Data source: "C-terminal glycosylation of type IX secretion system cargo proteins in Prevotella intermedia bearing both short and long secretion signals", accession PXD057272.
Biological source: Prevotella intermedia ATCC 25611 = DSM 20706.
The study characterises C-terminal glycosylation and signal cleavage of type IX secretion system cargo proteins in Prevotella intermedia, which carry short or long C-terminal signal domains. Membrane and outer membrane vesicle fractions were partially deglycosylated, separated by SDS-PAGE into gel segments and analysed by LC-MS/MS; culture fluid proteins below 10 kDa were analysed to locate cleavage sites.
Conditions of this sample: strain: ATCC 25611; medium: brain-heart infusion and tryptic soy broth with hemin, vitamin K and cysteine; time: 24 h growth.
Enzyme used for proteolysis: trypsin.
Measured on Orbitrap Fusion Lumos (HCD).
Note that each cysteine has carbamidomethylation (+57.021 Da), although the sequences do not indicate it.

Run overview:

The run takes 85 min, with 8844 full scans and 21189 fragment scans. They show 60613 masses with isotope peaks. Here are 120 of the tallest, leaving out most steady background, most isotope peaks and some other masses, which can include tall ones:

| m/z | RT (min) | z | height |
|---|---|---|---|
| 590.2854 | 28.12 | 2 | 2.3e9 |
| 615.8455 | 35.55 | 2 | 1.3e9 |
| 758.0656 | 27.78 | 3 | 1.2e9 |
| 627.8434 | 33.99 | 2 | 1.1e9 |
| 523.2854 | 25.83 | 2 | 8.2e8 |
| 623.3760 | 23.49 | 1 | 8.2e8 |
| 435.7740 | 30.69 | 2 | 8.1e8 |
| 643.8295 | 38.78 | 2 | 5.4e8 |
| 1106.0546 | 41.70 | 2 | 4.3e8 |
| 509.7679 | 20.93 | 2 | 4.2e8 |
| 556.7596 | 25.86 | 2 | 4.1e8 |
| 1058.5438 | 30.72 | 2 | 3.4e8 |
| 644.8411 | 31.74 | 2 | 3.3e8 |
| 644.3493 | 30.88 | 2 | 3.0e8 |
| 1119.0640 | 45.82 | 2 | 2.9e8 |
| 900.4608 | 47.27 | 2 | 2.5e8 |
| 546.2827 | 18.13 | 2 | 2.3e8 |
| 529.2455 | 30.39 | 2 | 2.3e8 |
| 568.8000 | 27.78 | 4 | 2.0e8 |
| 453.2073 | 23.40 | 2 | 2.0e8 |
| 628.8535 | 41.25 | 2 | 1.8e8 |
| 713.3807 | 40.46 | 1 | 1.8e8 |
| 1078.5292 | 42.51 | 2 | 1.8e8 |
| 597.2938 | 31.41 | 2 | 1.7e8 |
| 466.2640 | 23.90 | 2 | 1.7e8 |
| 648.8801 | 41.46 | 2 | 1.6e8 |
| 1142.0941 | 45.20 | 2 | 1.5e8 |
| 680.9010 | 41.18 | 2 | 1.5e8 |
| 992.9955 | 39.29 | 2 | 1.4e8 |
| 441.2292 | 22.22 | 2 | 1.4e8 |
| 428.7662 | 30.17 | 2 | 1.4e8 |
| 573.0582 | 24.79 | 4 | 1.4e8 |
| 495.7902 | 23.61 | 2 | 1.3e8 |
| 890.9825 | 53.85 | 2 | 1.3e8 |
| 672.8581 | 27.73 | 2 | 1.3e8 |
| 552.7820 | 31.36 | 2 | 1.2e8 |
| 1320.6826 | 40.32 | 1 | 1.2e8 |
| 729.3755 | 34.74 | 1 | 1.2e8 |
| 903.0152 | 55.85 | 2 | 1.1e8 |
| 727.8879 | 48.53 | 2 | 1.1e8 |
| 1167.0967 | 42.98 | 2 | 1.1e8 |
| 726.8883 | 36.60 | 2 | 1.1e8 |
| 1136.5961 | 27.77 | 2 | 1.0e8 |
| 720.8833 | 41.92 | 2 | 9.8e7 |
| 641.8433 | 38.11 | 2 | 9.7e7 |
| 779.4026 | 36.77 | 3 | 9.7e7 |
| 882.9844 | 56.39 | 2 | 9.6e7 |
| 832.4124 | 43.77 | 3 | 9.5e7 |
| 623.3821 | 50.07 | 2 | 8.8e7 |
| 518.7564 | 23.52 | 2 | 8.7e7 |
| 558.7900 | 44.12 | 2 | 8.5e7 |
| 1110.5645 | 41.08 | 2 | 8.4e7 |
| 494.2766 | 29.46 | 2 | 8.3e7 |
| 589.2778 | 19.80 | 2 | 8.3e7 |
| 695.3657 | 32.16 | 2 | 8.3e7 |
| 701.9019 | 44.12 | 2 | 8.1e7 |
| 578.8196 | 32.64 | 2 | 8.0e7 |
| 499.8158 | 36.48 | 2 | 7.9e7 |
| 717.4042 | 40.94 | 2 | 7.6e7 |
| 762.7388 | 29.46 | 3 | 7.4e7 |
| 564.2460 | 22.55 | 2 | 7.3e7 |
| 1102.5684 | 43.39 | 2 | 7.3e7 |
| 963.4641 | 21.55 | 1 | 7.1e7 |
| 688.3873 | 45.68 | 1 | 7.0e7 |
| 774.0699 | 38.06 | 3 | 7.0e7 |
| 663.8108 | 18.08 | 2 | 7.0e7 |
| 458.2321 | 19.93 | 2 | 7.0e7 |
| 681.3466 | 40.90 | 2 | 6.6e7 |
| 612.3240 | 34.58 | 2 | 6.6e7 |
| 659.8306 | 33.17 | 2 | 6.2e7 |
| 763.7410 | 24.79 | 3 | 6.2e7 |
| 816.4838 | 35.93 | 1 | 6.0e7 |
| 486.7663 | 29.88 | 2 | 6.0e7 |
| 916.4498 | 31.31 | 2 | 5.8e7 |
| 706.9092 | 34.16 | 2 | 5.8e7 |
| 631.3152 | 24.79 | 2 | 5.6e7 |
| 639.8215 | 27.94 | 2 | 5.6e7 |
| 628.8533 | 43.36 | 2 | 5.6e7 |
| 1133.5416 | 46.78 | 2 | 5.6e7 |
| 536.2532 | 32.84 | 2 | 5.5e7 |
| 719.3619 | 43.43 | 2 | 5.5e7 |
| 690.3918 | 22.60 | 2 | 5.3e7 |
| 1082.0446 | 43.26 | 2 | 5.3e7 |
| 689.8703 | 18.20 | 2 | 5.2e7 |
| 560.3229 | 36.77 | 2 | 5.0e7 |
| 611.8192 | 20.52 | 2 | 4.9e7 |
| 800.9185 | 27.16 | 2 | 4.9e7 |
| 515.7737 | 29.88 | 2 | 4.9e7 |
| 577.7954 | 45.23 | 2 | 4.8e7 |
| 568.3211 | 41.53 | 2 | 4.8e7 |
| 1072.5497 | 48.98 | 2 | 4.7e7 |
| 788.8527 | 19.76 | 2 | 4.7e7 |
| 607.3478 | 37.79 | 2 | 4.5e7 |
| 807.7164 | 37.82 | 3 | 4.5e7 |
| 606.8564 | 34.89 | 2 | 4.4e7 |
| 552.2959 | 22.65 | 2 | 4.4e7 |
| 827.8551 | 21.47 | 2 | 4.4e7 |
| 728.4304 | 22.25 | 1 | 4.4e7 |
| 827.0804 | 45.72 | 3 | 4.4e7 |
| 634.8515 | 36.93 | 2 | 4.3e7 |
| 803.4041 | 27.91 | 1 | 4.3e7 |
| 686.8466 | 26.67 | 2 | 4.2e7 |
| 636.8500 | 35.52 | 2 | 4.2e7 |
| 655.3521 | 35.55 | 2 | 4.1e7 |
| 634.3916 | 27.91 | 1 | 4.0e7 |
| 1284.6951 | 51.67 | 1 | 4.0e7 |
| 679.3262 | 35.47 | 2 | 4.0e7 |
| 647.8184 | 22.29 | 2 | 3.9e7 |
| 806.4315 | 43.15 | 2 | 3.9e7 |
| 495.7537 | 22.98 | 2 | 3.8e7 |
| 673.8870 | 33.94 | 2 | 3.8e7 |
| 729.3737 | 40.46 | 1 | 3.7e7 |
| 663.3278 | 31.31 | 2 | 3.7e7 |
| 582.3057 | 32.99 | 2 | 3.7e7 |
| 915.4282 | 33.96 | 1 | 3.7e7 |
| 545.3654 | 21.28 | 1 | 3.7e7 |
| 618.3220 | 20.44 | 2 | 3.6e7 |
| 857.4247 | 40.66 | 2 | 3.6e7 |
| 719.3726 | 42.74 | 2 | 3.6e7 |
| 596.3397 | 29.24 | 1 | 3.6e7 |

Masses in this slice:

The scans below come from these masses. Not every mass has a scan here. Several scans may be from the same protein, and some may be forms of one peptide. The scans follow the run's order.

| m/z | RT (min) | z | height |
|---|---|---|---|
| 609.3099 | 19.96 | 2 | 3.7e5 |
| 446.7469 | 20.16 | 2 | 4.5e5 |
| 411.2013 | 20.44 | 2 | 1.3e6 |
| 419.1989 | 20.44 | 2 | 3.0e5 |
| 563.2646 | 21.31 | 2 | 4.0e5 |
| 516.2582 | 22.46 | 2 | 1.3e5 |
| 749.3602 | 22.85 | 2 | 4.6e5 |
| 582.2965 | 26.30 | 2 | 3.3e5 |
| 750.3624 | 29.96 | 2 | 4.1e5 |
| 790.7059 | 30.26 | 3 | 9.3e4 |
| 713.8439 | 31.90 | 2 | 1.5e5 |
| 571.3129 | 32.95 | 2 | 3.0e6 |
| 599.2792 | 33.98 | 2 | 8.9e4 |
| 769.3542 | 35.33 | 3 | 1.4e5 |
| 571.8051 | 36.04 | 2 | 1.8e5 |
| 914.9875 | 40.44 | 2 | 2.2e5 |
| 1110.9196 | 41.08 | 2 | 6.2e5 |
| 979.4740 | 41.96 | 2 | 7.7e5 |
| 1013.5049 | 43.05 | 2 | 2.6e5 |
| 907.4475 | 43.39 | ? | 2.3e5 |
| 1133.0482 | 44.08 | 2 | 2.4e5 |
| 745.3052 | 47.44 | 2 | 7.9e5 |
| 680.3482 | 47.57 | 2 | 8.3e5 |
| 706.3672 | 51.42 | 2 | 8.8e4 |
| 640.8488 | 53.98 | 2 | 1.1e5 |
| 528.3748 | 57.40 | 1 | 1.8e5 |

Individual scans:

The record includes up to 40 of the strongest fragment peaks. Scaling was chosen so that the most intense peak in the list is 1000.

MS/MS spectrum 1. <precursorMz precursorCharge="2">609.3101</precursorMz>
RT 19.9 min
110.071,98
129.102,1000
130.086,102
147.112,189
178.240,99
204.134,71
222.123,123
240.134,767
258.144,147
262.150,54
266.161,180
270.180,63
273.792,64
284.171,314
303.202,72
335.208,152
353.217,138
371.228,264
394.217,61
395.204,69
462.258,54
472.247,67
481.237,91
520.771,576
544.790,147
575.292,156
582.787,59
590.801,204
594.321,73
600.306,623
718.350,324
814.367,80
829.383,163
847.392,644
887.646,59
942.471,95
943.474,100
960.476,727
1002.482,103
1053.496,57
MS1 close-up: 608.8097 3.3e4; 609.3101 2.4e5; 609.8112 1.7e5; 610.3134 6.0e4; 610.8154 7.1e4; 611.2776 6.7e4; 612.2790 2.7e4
Hits:
#1 EKLEE[Methyl]YQHK, probability 0.90
Protein: Peptidylprolyl isomerase (CTM50_06660, A0A2A6ENP0)
Assignments: {"147.112": "y1", "284.171": "y2", "575.292": "y4", "718.350": "y5", "847.392": "y6", "960.476": "y7", "544.790": "y8^2", "258.144": "b2", "371.228": "b3", "129.102": "y1-H2O", "130.086": "y1-NH3", "266.161": "y2-H2O", "394.217": "y3-H2O", "395.204": "y3-NH3", "829.383": "y6-H2O", "942.471": "y7-H2O", "240.134": "b2-H2O", "353.217": "b3-H2O", "1053.496": "b8-H2O", "600.306": "p-H2O^2", "110.071": "immonium H", "943.474": "y7-H2O M+1"}

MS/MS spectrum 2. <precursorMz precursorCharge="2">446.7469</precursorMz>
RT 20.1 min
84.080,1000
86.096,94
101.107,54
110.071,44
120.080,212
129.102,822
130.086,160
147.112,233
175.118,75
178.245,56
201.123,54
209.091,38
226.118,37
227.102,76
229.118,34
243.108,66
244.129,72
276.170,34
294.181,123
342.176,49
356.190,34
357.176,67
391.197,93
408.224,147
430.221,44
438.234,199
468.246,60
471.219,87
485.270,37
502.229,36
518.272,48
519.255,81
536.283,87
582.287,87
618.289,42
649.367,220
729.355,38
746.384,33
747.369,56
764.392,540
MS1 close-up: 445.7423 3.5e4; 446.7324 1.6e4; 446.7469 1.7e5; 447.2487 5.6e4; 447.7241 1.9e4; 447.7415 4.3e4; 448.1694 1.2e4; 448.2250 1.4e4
Hits:
#1 KDIQNFK, probability 0.99
Protein: Inositol-3-phosphate synthase (CTM53_12075, A0A2A6EK11)
Assignments: {"147.112": "y1", "294.181": "y2", "408.224": "y3", "536.283": "y4", "649.367": "y5", "764.392": "y6", "244.129": "b2", "485.270": "b4", "746.384": "b6", "129.102": "y1-H2O", "130.086": "y1-NH3", "276.170": "y2-H2O", "391.197": "y3-NH3", "518.272": "y4-H2O", "519.255": "y4-NH3", "747.369": "y6-NH3", "226.118": "b2-H2O", "227.102": "b2-NH3", "468.246": "b4-NH3", "582.287": "b5-NH3", "729.355": "b6-NH3", "101.107": "a1", "438.234": "p-NH3^2", "201.123": "int DI-CO", "229.118": "int DI", "243.108": "int QN", "356.190": "int IQN", "357.176": "int DIQ", "471.219": "int DIQN", "84.080": "immonium K-NH3", "86.096": "immonium L/I", "120.080": "immonium F"}

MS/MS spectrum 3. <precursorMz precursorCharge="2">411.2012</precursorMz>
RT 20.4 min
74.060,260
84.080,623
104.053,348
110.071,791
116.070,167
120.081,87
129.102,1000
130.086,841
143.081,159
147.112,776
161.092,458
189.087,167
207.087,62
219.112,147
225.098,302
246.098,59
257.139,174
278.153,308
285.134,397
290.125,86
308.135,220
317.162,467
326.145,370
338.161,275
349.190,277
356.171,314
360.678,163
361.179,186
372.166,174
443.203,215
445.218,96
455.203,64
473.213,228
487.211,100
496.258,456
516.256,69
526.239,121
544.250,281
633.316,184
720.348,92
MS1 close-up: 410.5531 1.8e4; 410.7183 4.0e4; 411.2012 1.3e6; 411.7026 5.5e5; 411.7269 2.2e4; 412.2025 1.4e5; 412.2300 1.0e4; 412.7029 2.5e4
Hits:
#1 TSHFAMK, probability 0.99
Protein: Peptidylprolyl isomerase (CTM50_06660, A0A2A6ENP0)
Assignments: {"147.112": "y1", "278.153": "y2", "349.190": "y3", "496.258": "y4", "633.316": "y5", "317.162": "y5^2", "720.348": "y6", "360.678": "y6^2", "189.087": "b2", "326.145": "b3", "473.213": "b4", "544.250": "b5", "129.102": "y1-H2O", "130.086": "y1-NH3", "308.135": "b3-H2O", "455.203": "b4-H2O", "526.239": "b5-H2O", "74.060": "a1", "161.092": "a2", "445.218": "a4", "516.256": "a5", "207.087": "int SH-H2O", "219.112": "int FA", "225.098": "int SH", "257.139": "int HF-CO", "285.134": "int HF", "356.171": "int HFA", "372.166": "int SHF", "443.203": "int SHFA", "487.211": "int HFAM", "84.080": "immonium K-NH3", "104.053": "immonium M", "110.071": "immonium H", "120.081": "immonium F"}

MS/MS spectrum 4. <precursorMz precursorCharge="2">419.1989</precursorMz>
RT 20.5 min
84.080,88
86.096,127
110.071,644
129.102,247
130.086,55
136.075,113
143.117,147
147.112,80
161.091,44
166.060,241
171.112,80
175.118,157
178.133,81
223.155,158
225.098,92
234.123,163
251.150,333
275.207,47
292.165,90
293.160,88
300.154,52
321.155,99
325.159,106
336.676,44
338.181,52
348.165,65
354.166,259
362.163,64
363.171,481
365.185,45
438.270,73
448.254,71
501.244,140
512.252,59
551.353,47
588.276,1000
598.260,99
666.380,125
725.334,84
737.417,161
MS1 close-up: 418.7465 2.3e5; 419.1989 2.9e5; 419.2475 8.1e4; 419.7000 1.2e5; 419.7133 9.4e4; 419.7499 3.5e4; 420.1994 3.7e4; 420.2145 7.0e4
Compared with scan 3, the neutral mass is about 16.00 Da heavier. Recurring here: scan 3's y1. Moved by the same mass, divided by the ion's charge: scan 3's y3 to 365.185, y4 to 512.252, y5^2 to 325.159.
Hits:
#1 TSHFAM[Oxidation]K, probability 0.99
Protein: Peptidylprolyl isomerase (CTM50_06660, A0A2A6ENP0)
Assignments: {"147.112": "y1", "365.185": "y3", "512.252": "y4", "325.159": "y5^2", "129.102": "y1-H2O", "130.086": "y1-NH3", "348.165": "y3-NH3", "448.254": "y4-CH4SO", "293.160": "y5-CH4SO^2", "161.091": "a2", "84.080": "immonium K-NH3", "110.071": "immonium H"}
Likely co-fragmented peptide: VADIYKK, 2+, precursor 418.75. Ions: b2 171.112, y2 275.207, y3 438.270, y4 551.353, y5 666.380, y6 737.417

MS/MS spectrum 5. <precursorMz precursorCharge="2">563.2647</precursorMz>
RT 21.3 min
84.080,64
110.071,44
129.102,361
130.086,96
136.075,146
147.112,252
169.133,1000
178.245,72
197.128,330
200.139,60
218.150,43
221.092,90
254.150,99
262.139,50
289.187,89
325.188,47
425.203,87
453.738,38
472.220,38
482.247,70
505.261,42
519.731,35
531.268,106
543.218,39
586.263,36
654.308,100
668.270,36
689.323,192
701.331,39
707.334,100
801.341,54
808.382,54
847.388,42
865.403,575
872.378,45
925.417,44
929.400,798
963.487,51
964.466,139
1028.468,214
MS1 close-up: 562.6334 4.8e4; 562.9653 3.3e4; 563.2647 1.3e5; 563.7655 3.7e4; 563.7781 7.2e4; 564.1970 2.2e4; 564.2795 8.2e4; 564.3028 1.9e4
Hits:
#1 PVGAM[Oxidation]TQYDK, probability 0.99
Protein: Inositol-3-phosphate synthase (CTM53_12075, A0A2A6EK11)
Assignments: {"147.112": "y1", "262.139": "y2", "425.203": "y3", "654.308": "y5", "801.341": "y6", "872.378": "y7", "929.400": "y8", "1028.468": "y9", "197.128": "b2", "254.150": "b3", "325.188": "b4", "472.220": "b5", "701.331": "b7", "129.102": "y1-H2O", "130.086": "y1-NH3", "808.382": "y7-CH4SO", "865.403": "y8-CH4SO", "964.466": "y9-CH4SO", "169.133": "a2", "531.268": "p-CH4SO^2", "84.080": "immonium K-NH3", "136.075": "immonium Y"}

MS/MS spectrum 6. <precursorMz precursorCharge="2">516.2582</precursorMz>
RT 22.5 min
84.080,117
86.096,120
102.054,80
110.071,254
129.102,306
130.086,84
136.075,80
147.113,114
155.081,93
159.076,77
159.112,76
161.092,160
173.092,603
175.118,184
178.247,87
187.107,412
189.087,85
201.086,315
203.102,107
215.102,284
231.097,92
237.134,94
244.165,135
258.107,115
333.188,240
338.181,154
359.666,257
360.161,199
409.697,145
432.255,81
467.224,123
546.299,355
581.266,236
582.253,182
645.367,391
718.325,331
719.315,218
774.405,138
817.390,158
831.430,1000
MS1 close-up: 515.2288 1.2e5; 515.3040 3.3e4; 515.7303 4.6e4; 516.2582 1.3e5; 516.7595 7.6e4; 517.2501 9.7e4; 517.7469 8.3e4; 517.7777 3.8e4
Hits:
#1 AEGEVNVSAR, probability 0.99
Protein: T9SS C-terminal target domain-containing protein (D2S45_01675, A0A3R8G796)
Assignments: {"175.118": "y1", "333.188": "y3", "432.255": "y4", "546.299": "y5", "645.367": "y6", "774.405": "y7", "831.430": "y8", "201.086": "b2", "258.107": "b3", "582.253": "b6-H2O", "173.092": "a2", "159.076": "int SA", "159.112": "int VS-CO", "187.107": "int VS", "102.054": "immonium E"}
Likely co-fragmented peptide: DVVHNEYR, 2+, precursor 516.25. Ions: b2 215.102, y2 338.181, y3 467.224, y4 581.266, y5 718.325, y6 817.390

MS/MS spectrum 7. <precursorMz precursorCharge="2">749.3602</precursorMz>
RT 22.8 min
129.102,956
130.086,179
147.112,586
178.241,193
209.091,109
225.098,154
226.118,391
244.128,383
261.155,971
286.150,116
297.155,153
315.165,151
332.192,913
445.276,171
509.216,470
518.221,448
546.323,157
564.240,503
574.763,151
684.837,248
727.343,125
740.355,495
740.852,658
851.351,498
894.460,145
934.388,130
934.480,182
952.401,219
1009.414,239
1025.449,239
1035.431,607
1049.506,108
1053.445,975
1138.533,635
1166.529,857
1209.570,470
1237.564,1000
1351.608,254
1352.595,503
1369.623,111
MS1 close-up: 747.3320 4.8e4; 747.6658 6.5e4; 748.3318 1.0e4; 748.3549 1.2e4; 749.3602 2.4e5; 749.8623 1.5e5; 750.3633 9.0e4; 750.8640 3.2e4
Hits:
#1 ERYDGTETTIANK, probability 0.99
Protein: Outer membrane protein beta-barrel domain-containing protein (CTM58_08905, A0A2M8TW85)
Assignments: {"147.112": "y1", "261.155": "y2", "332.192": "y3", "445.276": "y4", "546.323": "y5", "934.480": "y9", "1049.506": "y10", "684.837": "y12^2", "286.150": "b2", "564.240": "b4", "851.351": "b7", "952.401": "b8", "1053.445": "b9", "1166.529": "b10", "1237.564": "b11", "1351.608": "b12", "129.102": "y1-H2O", "130.086": "y1-NH3", "244.128": "y2-NH3", "315.165": "y3-NH3", "934.388": "b8-H2O", "1035.431": "b9-H2O", "518.221": "b9-H2O^2", "574.763": "b10-H2O^2", "1025.449": "a9", "1138.533": "a10", "1209.570": "a11", "740.355": "p-H2O^2", "740.852": "p-NH3^2"}

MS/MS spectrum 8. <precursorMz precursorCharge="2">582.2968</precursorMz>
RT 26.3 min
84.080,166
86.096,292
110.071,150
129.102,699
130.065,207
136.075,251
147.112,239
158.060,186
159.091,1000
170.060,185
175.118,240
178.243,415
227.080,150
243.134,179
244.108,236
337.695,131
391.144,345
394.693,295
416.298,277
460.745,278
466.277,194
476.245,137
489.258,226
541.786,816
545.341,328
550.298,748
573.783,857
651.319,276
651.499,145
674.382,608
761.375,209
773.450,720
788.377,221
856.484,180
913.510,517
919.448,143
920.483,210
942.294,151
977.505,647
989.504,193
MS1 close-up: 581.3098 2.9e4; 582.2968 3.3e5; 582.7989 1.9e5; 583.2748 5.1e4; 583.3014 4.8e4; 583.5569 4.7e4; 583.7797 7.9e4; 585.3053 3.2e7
Hits:
#1 WGM[Oxidation]VEELRK, probability 0.99
Protein: Inositol-3-phosphate synthase (CTM53_12075, A0A2A6EK11)
Assignments: {"147.112": "y1", "416.298": "y3", "545.341": "y4", "674.382": "y5", "337.695": "y5^2", "773.450": "y6", "920.483": "y7", "460.745": "y7^2", "977.505": "y8", "489.258": "y8^2", "244.108": "b2", "391.144": "b3", "129.102": "y1-H2O", "856.484": "y7-CH4SO", "913.510": "y8-CH4SO", "550.298": "p-CH4SO^2", "573.783": "p-NH3^2", "243.134": "int EL", "84.080": "immonium K-NH3", "86.096": "immonium L/I", "159.091": "immonium W"}

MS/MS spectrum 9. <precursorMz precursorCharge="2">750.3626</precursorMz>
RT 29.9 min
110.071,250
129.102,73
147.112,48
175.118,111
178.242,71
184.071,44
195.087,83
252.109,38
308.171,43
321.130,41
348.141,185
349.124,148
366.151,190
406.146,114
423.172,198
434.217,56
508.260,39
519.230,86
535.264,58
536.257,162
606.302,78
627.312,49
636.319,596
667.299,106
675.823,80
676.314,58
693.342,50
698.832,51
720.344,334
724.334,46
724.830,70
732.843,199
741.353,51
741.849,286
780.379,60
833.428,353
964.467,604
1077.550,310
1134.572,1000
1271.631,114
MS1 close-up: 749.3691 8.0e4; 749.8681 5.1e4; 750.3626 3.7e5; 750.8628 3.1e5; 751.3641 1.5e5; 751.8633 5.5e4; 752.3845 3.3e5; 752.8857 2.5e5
Hits:
#1 NNHGLMINATGMAR, probability 0.99
Protein: Peptidylprolyl isomerase (CTM50_06660, A0A2A6ENP0)
Assignments: {"175.118": "y1", "434.217": "y4", "535.264": "y5", "606.302": "y6", "720.344": "y7", "833.428": "y8", "964.467": "y9", "1077.550": "y10", "1134.572": "y11", "1271.631": "y12", "636.319": "y12^2", "693.342": "y13^2", "366.151": "b3", "423.172": "b4", "536.257": "b5", "667.299": "b6", "780.379": "b7", "627.312": "y12-H2O^2", "348.141": "b3-H2O", "349.124": "b3-NH3", "406.146": "b4-NH3", "519.230": "b5-NH3", "508.260": "a5", "741.353": "p-H2O^2", "741.849": "p-NH3^2", "195.087": "int HG", "252.109": "int NH", "308.171": "int HGL", "110.071": "immonium H"}

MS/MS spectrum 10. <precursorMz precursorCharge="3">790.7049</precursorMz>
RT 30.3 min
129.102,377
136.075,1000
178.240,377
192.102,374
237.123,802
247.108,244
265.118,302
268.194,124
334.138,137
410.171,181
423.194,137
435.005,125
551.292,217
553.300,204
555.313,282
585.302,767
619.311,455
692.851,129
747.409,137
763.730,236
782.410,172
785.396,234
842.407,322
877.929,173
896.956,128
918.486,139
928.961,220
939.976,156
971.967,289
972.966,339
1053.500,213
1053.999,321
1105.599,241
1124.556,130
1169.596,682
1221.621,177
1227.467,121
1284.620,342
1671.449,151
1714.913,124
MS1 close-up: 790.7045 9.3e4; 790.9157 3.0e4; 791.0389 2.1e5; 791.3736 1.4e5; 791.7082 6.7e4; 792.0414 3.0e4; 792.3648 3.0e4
Hits:
#1 YTYSTANWVDPSTHKPVM[Oxidation]EK, probability 0.99
Protein: T9SS C-terminal target domain-containing protein (D2S45_01675, A0A3R8G796)
Assignments: {"423.194": "y3", "619.311": "y5", "747.409": "y6", "1169.596": "y10", "585.302": "y10^2", "1284.620": "y11", "785.396": "y13^2", "842.407": "y14^2", "877.929": "y15^2", "971.967": "y17^2", "1053.500": "y18^2", "265.118": "b2", "129.102": "y1-H2O", "555.313": "y5-CH4SO", "1105.599": "y10-CH4SO", "553.300": "y10-CH4SO^2", "247.108": "b2-H2O", "410.171": "b3-H2O", "237.123": "a2", "551.292": "int PSTHK", "136.075": "immonium Y", "1053.999": "y18^2 M+1"}

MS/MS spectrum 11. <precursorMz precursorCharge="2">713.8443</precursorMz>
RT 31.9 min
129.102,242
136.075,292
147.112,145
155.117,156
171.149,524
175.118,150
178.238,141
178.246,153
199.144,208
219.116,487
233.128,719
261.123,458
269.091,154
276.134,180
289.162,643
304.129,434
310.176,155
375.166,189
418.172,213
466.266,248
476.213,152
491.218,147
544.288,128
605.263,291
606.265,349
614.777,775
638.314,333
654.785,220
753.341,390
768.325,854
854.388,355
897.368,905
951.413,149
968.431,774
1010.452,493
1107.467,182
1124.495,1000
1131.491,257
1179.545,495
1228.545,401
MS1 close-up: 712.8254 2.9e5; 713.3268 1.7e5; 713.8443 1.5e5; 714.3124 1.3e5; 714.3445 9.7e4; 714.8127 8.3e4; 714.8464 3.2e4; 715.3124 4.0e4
Hits:
#1 VVPYNTN[Deamidated]GDGVYK, probability 0.99
Protein: T9SS C-terminal target domain-containing protein (D2S45_01675, A0A3R8G796)
Assignments: {"147.112": "y1", "310.176": "y2", "466.266": "y4", "638.314": "y6", "753.341": "y7", "854.388": "y8", "968.431": "y9", "1131.491": "y10", "1228.545": "y11", "614.777": "y11^2", "199.144": "b2", "129.102": "y1-H2O", "951.413": "y9-NH3", "606.265": "y11-NH3^2", "171.149": "a2", "375.166": "int PYN", "476.213": "int PYNT", "136.075": "immonium Y"}

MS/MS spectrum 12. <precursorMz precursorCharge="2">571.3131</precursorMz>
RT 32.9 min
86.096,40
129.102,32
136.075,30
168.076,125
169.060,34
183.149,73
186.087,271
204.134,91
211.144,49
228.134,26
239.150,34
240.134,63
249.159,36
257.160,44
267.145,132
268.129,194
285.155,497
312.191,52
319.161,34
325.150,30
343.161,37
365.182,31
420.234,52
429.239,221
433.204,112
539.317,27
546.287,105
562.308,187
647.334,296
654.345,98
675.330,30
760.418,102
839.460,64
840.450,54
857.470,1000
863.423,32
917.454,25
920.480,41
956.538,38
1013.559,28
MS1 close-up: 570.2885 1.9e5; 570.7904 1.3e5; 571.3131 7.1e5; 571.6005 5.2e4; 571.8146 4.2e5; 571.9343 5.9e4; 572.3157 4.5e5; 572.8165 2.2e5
Hits:
#1 QGVPLTLNDGK, probability 0.99
Protein: Phage tail protein (CTM59_10840, A0A2M8TIH2)
Assignments: {"204.134": "y2", "319.161": "y3", "433.204": "y4", "546.287": "y5", "647.334": "y6", "760.418": "y7", "857.470": "y8", "429.239": "y8^2", "956.538": "y9", "1013.559": "y10", "186.087": "b2", "285.155": "b3", "129.102": "y1-H2O", "839.460": "y8-H2O", "840.450": "y8-NH3", "420.234": "y8-H2O^2", "168.076": "b2-H2O", "169.060": "b2-NH3", "267.145": "b3-H2O", "268.129": "b3-NH3", "365.182": "b4-NH3", "920.480": "b9-H2O", "257.160": "a3", "562.308": "p-H2O^2", "183.149": "int PL-CO", "211.144": "int PL", "228.134": "int LN", "312.191": "int PLT", "343.161": "int LND", "539.317": "int PLTLN", "654.345": "int PLTLND", "86.096": "immonium L/I"}

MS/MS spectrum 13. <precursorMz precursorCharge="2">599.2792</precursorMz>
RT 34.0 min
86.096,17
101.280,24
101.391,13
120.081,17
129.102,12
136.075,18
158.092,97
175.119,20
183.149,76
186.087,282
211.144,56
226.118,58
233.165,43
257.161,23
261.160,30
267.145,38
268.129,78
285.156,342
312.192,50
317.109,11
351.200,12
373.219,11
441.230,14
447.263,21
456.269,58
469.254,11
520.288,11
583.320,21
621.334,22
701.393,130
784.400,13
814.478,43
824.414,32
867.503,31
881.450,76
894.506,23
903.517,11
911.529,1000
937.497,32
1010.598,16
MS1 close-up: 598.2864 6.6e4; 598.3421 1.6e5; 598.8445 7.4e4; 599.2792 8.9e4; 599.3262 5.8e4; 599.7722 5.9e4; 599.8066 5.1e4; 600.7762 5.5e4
Hits:
#1 NDSPYTFPTR, probability 0.90
Protein: T9SS C-terminal target domain-containing protein (D2S45_01675, A0A3R8G796)
Assignments: {"175.119": "y1", "373.219": "y3", "520.288": "y4", "621.334": "y5", "784.400": "y6", "881.450": "y7", "441.230": "y7^2", "317.109": "b3", "158.092": "y1-NH3", "120.081": "immonium F", "136.075": "immonium Y"}
Likely co-fragmented peptide: NAVPITPTLNR, 2+, precursor 598.34. Ions: b2 186.087, b3 285.156, y6 701.393, y7 814.478, y8 911.529, y9 1010.598

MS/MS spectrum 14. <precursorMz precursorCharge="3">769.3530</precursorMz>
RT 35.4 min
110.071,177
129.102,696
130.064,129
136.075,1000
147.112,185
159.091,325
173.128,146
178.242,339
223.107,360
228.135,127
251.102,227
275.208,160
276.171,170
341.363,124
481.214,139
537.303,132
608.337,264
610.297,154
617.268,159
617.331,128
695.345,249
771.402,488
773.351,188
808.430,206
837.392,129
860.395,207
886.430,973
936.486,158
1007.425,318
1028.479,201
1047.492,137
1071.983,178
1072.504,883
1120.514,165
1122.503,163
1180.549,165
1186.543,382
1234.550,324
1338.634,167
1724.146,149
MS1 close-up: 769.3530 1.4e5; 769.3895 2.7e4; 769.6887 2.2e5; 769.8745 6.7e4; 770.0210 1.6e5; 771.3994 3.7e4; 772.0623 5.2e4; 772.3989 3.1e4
Hits:
#1 YSSAAHGVSM[Oxidation]LNWDYADFKK, probability 0.99
Protein: Phage tail protein (CTM59_10840, A0A2M8TIH2)
Assignments: {"147.112": "y1", "275.208": "y2", "537.303": "y4", "608.337": "y5", "771.402": "y6", "886.430": "y7", "1072.504": "y8", "1186.543": "y9", "1028.479": "y18^2", "1071.983": "y19^2", "251.102": "b2", "617.268": "b6", "773.351": "b8", "860.395": "b9", "1007.425": "b10", "1120.514": "b11", "1234.550": "b12", "129.102": "y1-H2O", "223.107": "a2", "228.135": "int LN", "276.171": "int FK", "110.071": "immonium H", "136.075": "immonium Y", "159.091": "immonium W"}

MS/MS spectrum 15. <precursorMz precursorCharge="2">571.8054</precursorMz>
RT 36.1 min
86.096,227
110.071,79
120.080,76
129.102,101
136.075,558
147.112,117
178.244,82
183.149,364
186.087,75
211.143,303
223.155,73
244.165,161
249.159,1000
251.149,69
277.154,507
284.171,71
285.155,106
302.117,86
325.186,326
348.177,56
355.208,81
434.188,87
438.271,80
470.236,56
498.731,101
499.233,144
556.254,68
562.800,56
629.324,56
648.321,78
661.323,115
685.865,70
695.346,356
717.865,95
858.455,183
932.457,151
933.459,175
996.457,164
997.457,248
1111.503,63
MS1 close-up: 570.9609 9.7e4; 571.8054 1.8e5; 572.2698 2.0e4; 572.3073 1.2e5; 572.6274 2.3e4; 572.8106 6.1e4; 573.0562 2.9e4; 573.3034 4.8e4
Relative to scan 12, this peptide measures about 0.98 Da heavier. Recurring here: scan 12's b2 and b3. Moved by the same mass: that scan's y4 to 434.188, y6 to 648.321, y8 to 858.455.
Hits:
#1 QGVPLTLN[Deamidated]DGK, probability 0.60
Protein: Phage tail protein (CTM59_10840, A0A2M8TIH2), if the peptide is right
Assignments: {"147.112": "y1", "434.188": "y4", "648.321": "y6", "858.455": "y8", "186.087": "b2", "285.155": "b3", "129.102": "y1-H2O", "562.800": "p-H2O^2", "86.096": "immonium L/I"}

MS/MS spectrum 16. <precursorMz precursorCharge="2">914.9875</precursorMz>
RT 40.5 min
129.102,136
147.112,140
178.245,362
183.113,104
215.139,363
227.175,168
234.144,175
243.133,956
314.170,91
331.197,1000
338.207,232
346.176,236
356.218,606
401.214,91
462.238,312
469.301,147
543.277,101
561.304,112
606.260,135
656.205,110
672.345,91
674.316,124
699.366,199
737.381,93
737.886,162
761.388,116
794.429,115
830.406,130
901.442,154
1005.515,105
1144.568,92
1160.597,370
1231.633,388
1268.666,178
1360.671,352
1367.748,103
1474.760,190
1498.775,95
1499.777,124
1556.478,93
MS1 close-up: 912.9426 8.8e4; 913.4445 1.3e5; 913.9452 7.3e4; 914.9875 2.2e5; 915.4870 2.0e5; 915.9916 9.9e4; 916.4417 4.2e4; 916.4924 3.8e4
Hits:
#1 ELLLEAGVDKAEVMPSK, probability 0.99
Protein: M20/M25/M40 family peptidase (PIOMA14_I_1925, A0A0T7AN73)
Assignments: {"147.112": "y1", "234.144": "y2", "331.197": "y3", "462.238": "y4", "561.304": "y5", "761.388": "y7", "1160.597": "y11", "1231.633": "y12", "1360.671": "y13", "737.381": "y14^2", "243.133": "b2", "356.218": "b3", "469.301": "b4", "1268.666": "b12", "1367.748": "b13", "1498.775": "b14", "129.102": "y1-H2O", "314.170": "y3-NH3", "672.345": "y6-H2O", "338.207": "b3-H2O", "215.139": "a2", "227.175": "int LL", "737.886": "y14^2 M+1", "1499.777": "b14 M+1"}

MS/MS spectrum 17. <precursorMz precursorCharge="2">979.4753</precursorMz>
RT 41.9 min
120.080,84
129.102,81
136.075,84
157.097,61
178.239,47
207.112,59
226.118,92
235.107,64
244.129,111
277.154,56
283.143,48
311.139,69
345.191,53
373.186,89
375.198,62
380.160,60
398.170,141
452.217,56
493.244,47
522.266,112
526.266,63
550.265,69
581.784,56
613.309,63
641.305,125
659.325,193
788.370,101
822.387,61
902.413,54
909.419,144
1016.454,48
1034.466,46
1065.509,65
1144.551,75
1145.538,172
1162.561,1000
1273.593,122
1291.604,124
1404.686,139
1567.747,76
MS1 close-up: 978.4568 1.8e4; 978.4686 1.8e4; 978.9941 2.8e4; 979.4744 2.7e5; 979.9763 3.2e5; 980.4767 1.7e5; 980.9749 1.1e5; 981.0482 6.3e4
Hits:
#1 GVSFYLEPGVSYHFNNK, probability 0.99
Protein: Outer membrane protein beta-barrel domain-containing protein (CTM58_08905, A0A2M8TW85)
Assignments: {"375.198": "y3", "522.266": "y4", "659.325": "y5", "822.387": "y6", "909.419": "y7", "1065.509": "y9", "1162.561": "y10", "581.784": "y10^2", "1291.604": "y11", "1404.686": "y12", "1567.747": "y13", "157.097": "b2", "244.129": "b3", "1144.551": "y10-H2O", "1145.538": "y10-NH3", "1273.593": "y11-H2O", "226.118": "b3-H2O", "373.186": "b4-H2O", "129.102": "a2", "207.112": "int SF-CO", "235.107": "int SF", "277.154": "int YL", "283.143": "int FY-CO", "311.139": "int FY", "380.160": "int SFY-H2O", "398.170": "int SFY", "641.305": "int PGVSYH", "120.080": "immonium F", "136.075": "immonium Y"}

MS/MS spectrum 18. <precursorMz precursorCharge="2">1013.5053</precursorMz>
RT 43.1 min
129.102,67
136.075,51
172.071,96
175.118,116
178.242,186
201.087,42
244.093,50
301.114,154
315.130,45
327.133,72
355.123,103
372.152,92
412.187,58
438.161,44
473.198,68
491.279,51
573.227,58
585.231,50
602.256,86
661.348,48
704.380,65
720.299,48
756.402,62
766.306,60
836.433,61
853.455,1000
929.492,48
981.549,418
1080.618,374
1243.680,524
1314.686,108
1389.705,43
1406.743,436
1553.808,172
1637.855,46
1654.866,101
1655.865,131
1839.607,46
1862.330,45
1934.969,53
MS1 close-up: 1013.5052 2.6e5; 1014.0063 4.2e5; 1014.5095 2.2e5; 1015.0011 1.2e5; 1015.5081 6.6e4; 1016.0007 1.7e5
Hits:
#1 GNEATFYYVKPGTFYLR, probability 0.99
Protein: SbsA Ig-like domain-containing protein (CUB97_05105, A0A2M8M8Z7)
Assignments: {"175.118": "y1", "756.402": "y6", "853.455": "y7", "981.549": "y8", "491.279": "y8^2", "1080.618": "y9", "1243.680": "y10", "1406.743": "y11", "1553.808": "y12", "1654.866": "y13", "172.071": "b2", "301.114": "b3", "372.152": "b4", "473.198": "b5", "836.433": "y7-NH3", "1389.705": "y11-NH3", "355.123": "b4-NH3", "602.256": "b6-H2O", "766.306": "b7-NH3", "201.087": "int EA", "244.093": "int NE", "315.130": "int NEA", "327.133": "int YY", "412.187": "int TFY", "136.075": "immonium Y", "1655.865": "y13 M+1"}

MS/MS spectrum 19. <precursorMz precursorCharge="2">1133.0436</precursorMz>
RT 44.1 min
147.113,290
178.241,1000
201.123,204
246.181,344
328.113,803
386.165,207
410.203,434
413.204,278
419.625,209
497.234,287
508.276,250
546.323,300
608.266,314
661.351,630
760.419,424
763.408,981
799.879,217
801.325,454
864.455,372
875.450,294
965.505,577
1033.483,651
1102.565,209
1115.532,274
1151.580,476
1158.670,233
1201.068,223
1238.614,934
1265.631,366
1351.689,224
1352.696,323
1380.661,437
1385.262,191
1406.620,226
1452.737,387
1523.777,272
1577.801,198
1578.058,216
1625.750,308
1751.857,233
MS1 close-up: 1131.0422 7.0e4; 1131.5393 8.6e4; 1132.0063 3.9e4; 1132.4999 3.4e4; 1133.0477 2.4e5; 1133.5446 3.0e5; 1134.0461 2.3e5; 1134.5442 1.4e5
Hits:
#1 AGEQGANNATLSWTTPTLNYR, probability 0.99
Protein: T9SS C-terminal target domain-containing protein (D2S45_01675, A0A3R8G796)
Assignments: {"763.408": "y6", "864.455": "y7", "965.505": "y8", "1151.580": "y9", "1238.614": "y10", "1351.689": "y11", "1452.737": "y12", "1523.777": "y13", "1751.857": "y15", "386.165": "b4", "1352.696": "y11 M+1"}

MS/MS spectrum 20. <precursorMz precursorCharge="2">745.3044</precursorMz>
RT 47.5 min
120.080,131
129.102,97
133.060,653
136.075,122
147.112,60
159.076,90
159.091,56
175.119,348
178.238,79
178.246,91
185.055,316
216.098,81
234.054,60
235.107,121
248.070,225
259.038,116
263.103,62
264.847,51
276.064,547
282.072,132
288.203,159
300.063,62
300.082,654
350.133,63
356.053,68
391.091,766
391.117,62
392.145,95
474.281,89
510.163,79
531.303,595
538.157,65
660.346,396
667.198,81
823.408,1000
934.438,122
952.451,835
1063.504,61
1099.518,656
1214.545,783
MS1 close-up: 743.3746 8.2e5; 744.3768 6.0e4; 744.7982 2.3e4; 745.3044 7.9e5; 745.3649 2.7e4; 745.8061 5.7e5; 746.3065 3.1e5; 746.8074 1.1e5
Hits:
#1 DCDFEYEGWIR, probability 0.99
Protein: Peptidylprolyl isomerase (CTM50_06660, A0A2A6ENP0)
Assignments: {"175.119": "y1", "288.203": "y2", "474.281": "y3", "531.303": "y4", "660.346": "y5", "823.408": "y6", "952.451": "y7", "1099.518": "y8", "1214.545": "y9", "276.064": "b2", "391.091": "b3", "538.157": "b4", "667.198": "b5", "934.438": "y7-H2O", "248.070": "a2", "510.163": "a4", "235.107": "int DF-CO", "263.103": "int DF", "350.133": "int YEG", "392.145": "int DFE", "120.080": "immonium F", "136.075": "immonium Y", "159.091": "immonium W"}

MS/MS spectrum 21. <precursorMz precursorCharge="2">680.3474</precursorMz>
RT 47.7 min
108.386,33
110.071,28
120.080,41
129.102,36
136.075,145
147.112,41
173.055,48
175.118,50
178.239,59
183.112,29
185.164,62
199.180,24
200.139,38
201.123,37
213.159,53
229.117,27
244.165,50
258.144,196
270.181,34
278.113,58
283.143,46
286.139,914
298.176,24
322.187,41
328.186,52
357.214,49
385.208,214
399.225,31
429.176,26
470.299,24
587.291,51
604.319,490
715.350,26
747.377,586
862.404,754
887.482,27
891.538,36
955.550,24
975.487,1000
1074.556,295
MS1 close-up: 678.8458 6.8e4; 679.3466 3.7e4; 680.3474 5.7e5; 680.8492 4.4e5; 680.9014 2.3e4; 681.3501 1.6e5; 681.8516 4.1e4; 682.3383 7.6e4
Hits:
#1 DGLVLDE[Methyl]PANFR, probability 0.85
Protein: Inositol-3-phosphate synthase (CTM53_12075, A0A2A6EK11)
Assignments: {"175.118": "y1", "322.187": "y2", "604.319": "y5", "747.377": "y6", "862.404": "y7", "975.487": "y8", "1074.556": "y9", "173.055": "b2", "286.139": "b3", "385.208": "b4", "587.291": "y5-NH3", "258.144": "a3", "357.214": "a4", "185.164": "int LV-CO", "201.123": "int LD-CO", "213.159": "int LV", "229.117": "int LD", "270.181": "int GLV", "328.186": "int VLD", "120.080": "immonium F"}

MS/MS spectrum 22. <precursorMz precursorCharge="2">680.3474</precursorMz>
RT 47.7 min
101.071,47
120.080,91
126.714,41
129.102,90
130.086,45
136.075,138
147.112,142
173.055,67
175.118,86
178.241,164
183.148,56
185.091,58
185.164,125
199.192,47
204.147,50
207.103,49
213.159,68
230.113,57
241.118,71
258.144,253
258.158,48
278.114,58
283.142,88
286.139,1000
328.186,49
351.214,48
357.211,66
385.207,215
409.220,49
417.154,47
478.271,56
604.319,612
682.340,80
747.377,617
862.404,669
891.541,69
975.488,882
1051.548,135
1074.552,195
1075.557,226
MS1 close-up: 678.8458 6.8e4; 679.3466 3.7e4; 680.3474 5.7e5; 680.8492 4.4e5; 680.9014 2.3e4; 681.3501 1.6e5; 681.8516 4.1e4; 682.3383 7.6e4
Same precursor as scan 21 and at about the same time. Recurring here: that scan's b3, b4, y1, y5, y6, y7, y8 and y9.
Hits:
#1 DGLVLDE[Methyl]PANFR, probability 0.90
Protein: Inositol-3-phosphate synthase (CTM53_12075, A0A2A6EK11)
Assignments: {"175.118": "y1", "604.319": "y5", "747.377": "y6", "862.404": "y7", "975.488": "y8", "1074.552": "y9", "173.055": "b2", "286.139": "b3", "385.207": "b4", "258.144": "a3", "357.211": "a4", "185.164": "int LV-CO", "213.159": "int LV", "241.118": "int E[Methyl]P", "283.142": "int PAN", "328.186": "int VLD", "120.080": "immonium F", "1075.557": "y9 M+1"}

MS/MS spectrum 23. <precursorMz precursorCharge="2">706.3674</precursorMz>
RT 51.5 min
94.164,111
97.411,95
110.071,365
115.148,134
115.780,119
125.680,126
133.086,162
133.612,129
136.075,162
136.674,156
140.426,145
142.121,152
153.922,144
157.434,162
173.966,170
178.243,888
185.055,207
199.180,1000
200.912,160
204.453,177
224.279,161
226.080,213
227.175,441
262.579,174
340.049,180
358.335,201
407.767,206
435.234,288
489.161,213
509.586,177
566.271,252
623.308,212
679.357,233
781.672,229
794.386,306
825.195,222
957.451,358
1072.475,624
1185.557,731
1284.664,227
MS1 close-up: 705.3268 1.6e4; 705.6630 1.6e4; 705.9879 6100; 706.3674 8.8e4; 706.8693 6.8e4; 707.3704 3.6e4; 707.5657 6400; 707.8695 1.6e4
Hits:
#1 LLLDYDLMPYR, probability 0.99
Protein: Phosphatidic acid phosphatase (CTM58_08260, A0A2M8TWZ0)
Assignments: {"435.234": "y3", "566.271": "y4", "679.357": "y5", "794.386": "y6", "957.451": "y7", "1072.475": "y8", "1185.557": "y9", "227.175": "b2", "199.180": "a2", "136.075": "immonium Y"}

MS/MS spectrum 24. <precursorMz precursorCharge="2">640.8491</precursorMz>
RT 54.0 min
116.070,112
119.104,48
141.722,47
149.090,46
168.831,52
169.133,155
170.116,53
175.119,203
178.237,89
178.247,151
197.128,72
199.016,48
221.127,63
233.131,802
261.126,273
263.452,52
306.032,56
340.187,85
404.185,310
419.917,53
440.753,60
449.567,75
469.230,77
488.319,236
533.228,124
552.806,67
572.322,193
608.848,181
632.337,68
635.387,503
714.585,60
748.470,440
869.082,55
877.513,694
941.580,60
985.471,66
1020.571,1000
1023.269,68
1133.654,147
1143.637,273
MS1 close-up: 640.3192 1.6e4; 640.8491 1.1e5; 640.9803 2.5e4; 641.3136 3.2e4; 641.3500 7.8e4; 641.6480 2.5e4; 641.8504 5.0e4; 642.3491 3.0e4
Hits:
#1 M[Oxidation]LE[Methyl]ELFSLIR, probability 0.90
Protein: M20/M25/M40 family peptidase (PIOMA14_I_1925, A0A0T7AN73)
Assignments: {"175.119": "y1", "488.319": "y4", "635.387": "y5", "748.470": "y6", "877.513": "y7", "1020.571": "y8", "1133.654": "y9", "261.126": "b2", "404.185": "b3", "533.228": "b4", "197.128": "b2-CH4SO", "340.187": "b3-CH4SO", "469.230": "b4-CH4SO", "233.131": "a2", "608.848": "p-CH4SO^2", "632.337": "p-NH3^2"}

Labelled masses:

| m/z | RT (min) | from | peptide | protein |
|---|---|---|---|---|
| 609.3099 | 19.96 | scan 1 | EKLEE[Methyl]YQHK | Peptidylprolyl isomerase (A0A2A6ENP0) |
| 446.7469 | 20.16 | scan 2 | KDIQNFK | Inositol-3-phosphate synthase (A0A2A6EK11) |
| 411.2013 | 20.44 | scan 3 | TSHFAMK | Peptidylprolyl isomerase (A0A2A6ENP0) |
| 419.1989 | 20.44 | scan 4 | TSHFAM[Oxidation]K | Peptidylprolyl isomerase (A0A2A6ENP0) |
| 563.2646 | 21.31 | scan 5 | PVGAM[Oxidation]TQYDK | Inositol-3-phosphate synthase (A0A2A6EK11) |
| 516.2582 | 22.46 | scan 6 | AEGEVNVSAR | T9SS C-terminal target domain-containing protein (A0A3R8G796) |
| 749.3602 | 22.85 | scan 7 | ERYDGTETTIANK | Outer membrane protein beta-barrel domain-containing protein (A0A2M8TW85) |
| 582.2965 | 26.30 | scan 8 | WGM[Oxidation]VEELRK | Inositol-3-phosphate synthase (A0A2A6EK11) |
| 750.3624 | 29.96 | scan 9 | NNHGLMINATGMAR | Peptidylprolyl isomerase (A0A2A6ENP0) |
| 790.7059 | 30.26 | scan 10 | YTYSTANWVDPSTHKPVM[Oxidation]EK | T9SS C-terminal target domain-containing protein (A0A3R8G796) |
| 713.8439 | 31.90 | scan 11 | VVPYNTN[Deamidated]GDGVYK | T9SS C-terminal target domain-containing protein (A0A3R8G796) |
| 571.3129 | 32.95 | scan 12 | QGVPLTLNDGK | Phage tail protein (A0A2M8TIH2) |
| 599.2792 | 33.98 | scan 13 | NDSPYTFPTR | T9SS C-terminal target domain-containing protein (A0A3R8G796) |
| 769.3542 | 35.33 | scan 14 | YSSAAHGVSM[Oxidation]LNWDYADFKK | Phage tail protein (A0A2M8TIH2) |
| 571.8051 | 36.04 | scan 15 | QGVPLTLN[Deamidated]DGK (uncertain) | Phage tail protein (A0A2M8TIH2), if the peptide is right |
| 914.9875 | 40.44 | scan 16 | ELLLEAGVDKAEVMPSK | M20/M25/M40 family peptidase (A0A0T7AN73) |
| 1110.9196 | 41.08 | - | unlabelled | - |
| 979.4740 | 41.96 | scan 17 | GVSFYLEPGVSYHFNNK | Outer membrane protein beta-barrel domain-containing protein (A0A2M8TW85) |
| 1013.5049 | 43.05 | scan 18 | GNEATFYYVKPGTFYLR | SbsA Ig-like domain-containing protein (A0A2M8M8Z7) |
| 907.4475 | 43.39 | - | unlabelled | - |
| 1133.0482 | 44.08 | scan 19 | AGEQGANNATLSWTTPTLNYR | T9SS C-terminal target domain-containing protein (A0A3R8G796) |
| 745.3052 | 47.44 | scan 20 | DCDFEYEGWIR | Peptidylprolyl isomerase (A0A2A6ENP0) |
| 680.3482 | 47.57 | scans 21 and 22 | DGLVLDE[Methyl]PANFR | Inositol-3-phosphate synthase (A0A2A6EK11) |
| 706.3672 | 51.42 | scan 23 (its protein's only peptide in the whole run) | LLLDYDLMPYR | Phosphatidic acid phosphatase (A0A2M8TWZ0) (rests on one peptide) |
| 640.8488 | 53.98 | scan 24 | M[Oxidation]LE[Methyl]ELFSLIR | M20/M25/M40 family peptidase (A0A0T7AN73) |
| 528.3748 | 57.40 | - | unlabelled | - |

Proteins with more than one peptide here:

- Scans 1, 3, 4, 9 and 20: 4 peptides of Peptidylprolyl isomerase (CTM50_06660, A0A2A6ENP0). These scans cover residues 136-144, 357-377 and 467-477 of its 477 residues.
- Scans 2, 5, 8, 21 and 22: 4 peptides of Inositol-3-phosphate synthase (CTM53_12075, A0A2A6EK11). These scans cover residues 41-50, 140-154 and 281-292 of its 435 residues.
- Scans 6, 10, 11, 13 and 19: 5 peptides of T9SS C-terminal target domain-containing protein (D2S45_01675, A0A3R8G796). These scans cover residues 315-335, 382-394, 568-587, 734-743 and 824-833 of its 1035 residues.
- Scans 7 and 17: 2 peptides of Outer membrane protein beta-barrel domain-containing protein (CTM58_08905, A0A2M8TW85). These scans cover residues 361-373 and 396-412 of its 437 residues.
- Scans 12 and 14: 2 peptides of Phage tail protein (CTM59_10840, A0A2M8TIH2). These scans cover residues 184-194 and 215-234 of its 299 residues. Scan 15 may belong here too.
- Scans 16 and 24: 2 peptides of M20/M25/M40 family peptidase (PIOMA14_I_1925, A0A0T7AN73). These scans cover residues 15-24 and 47-63 of its 455 residues.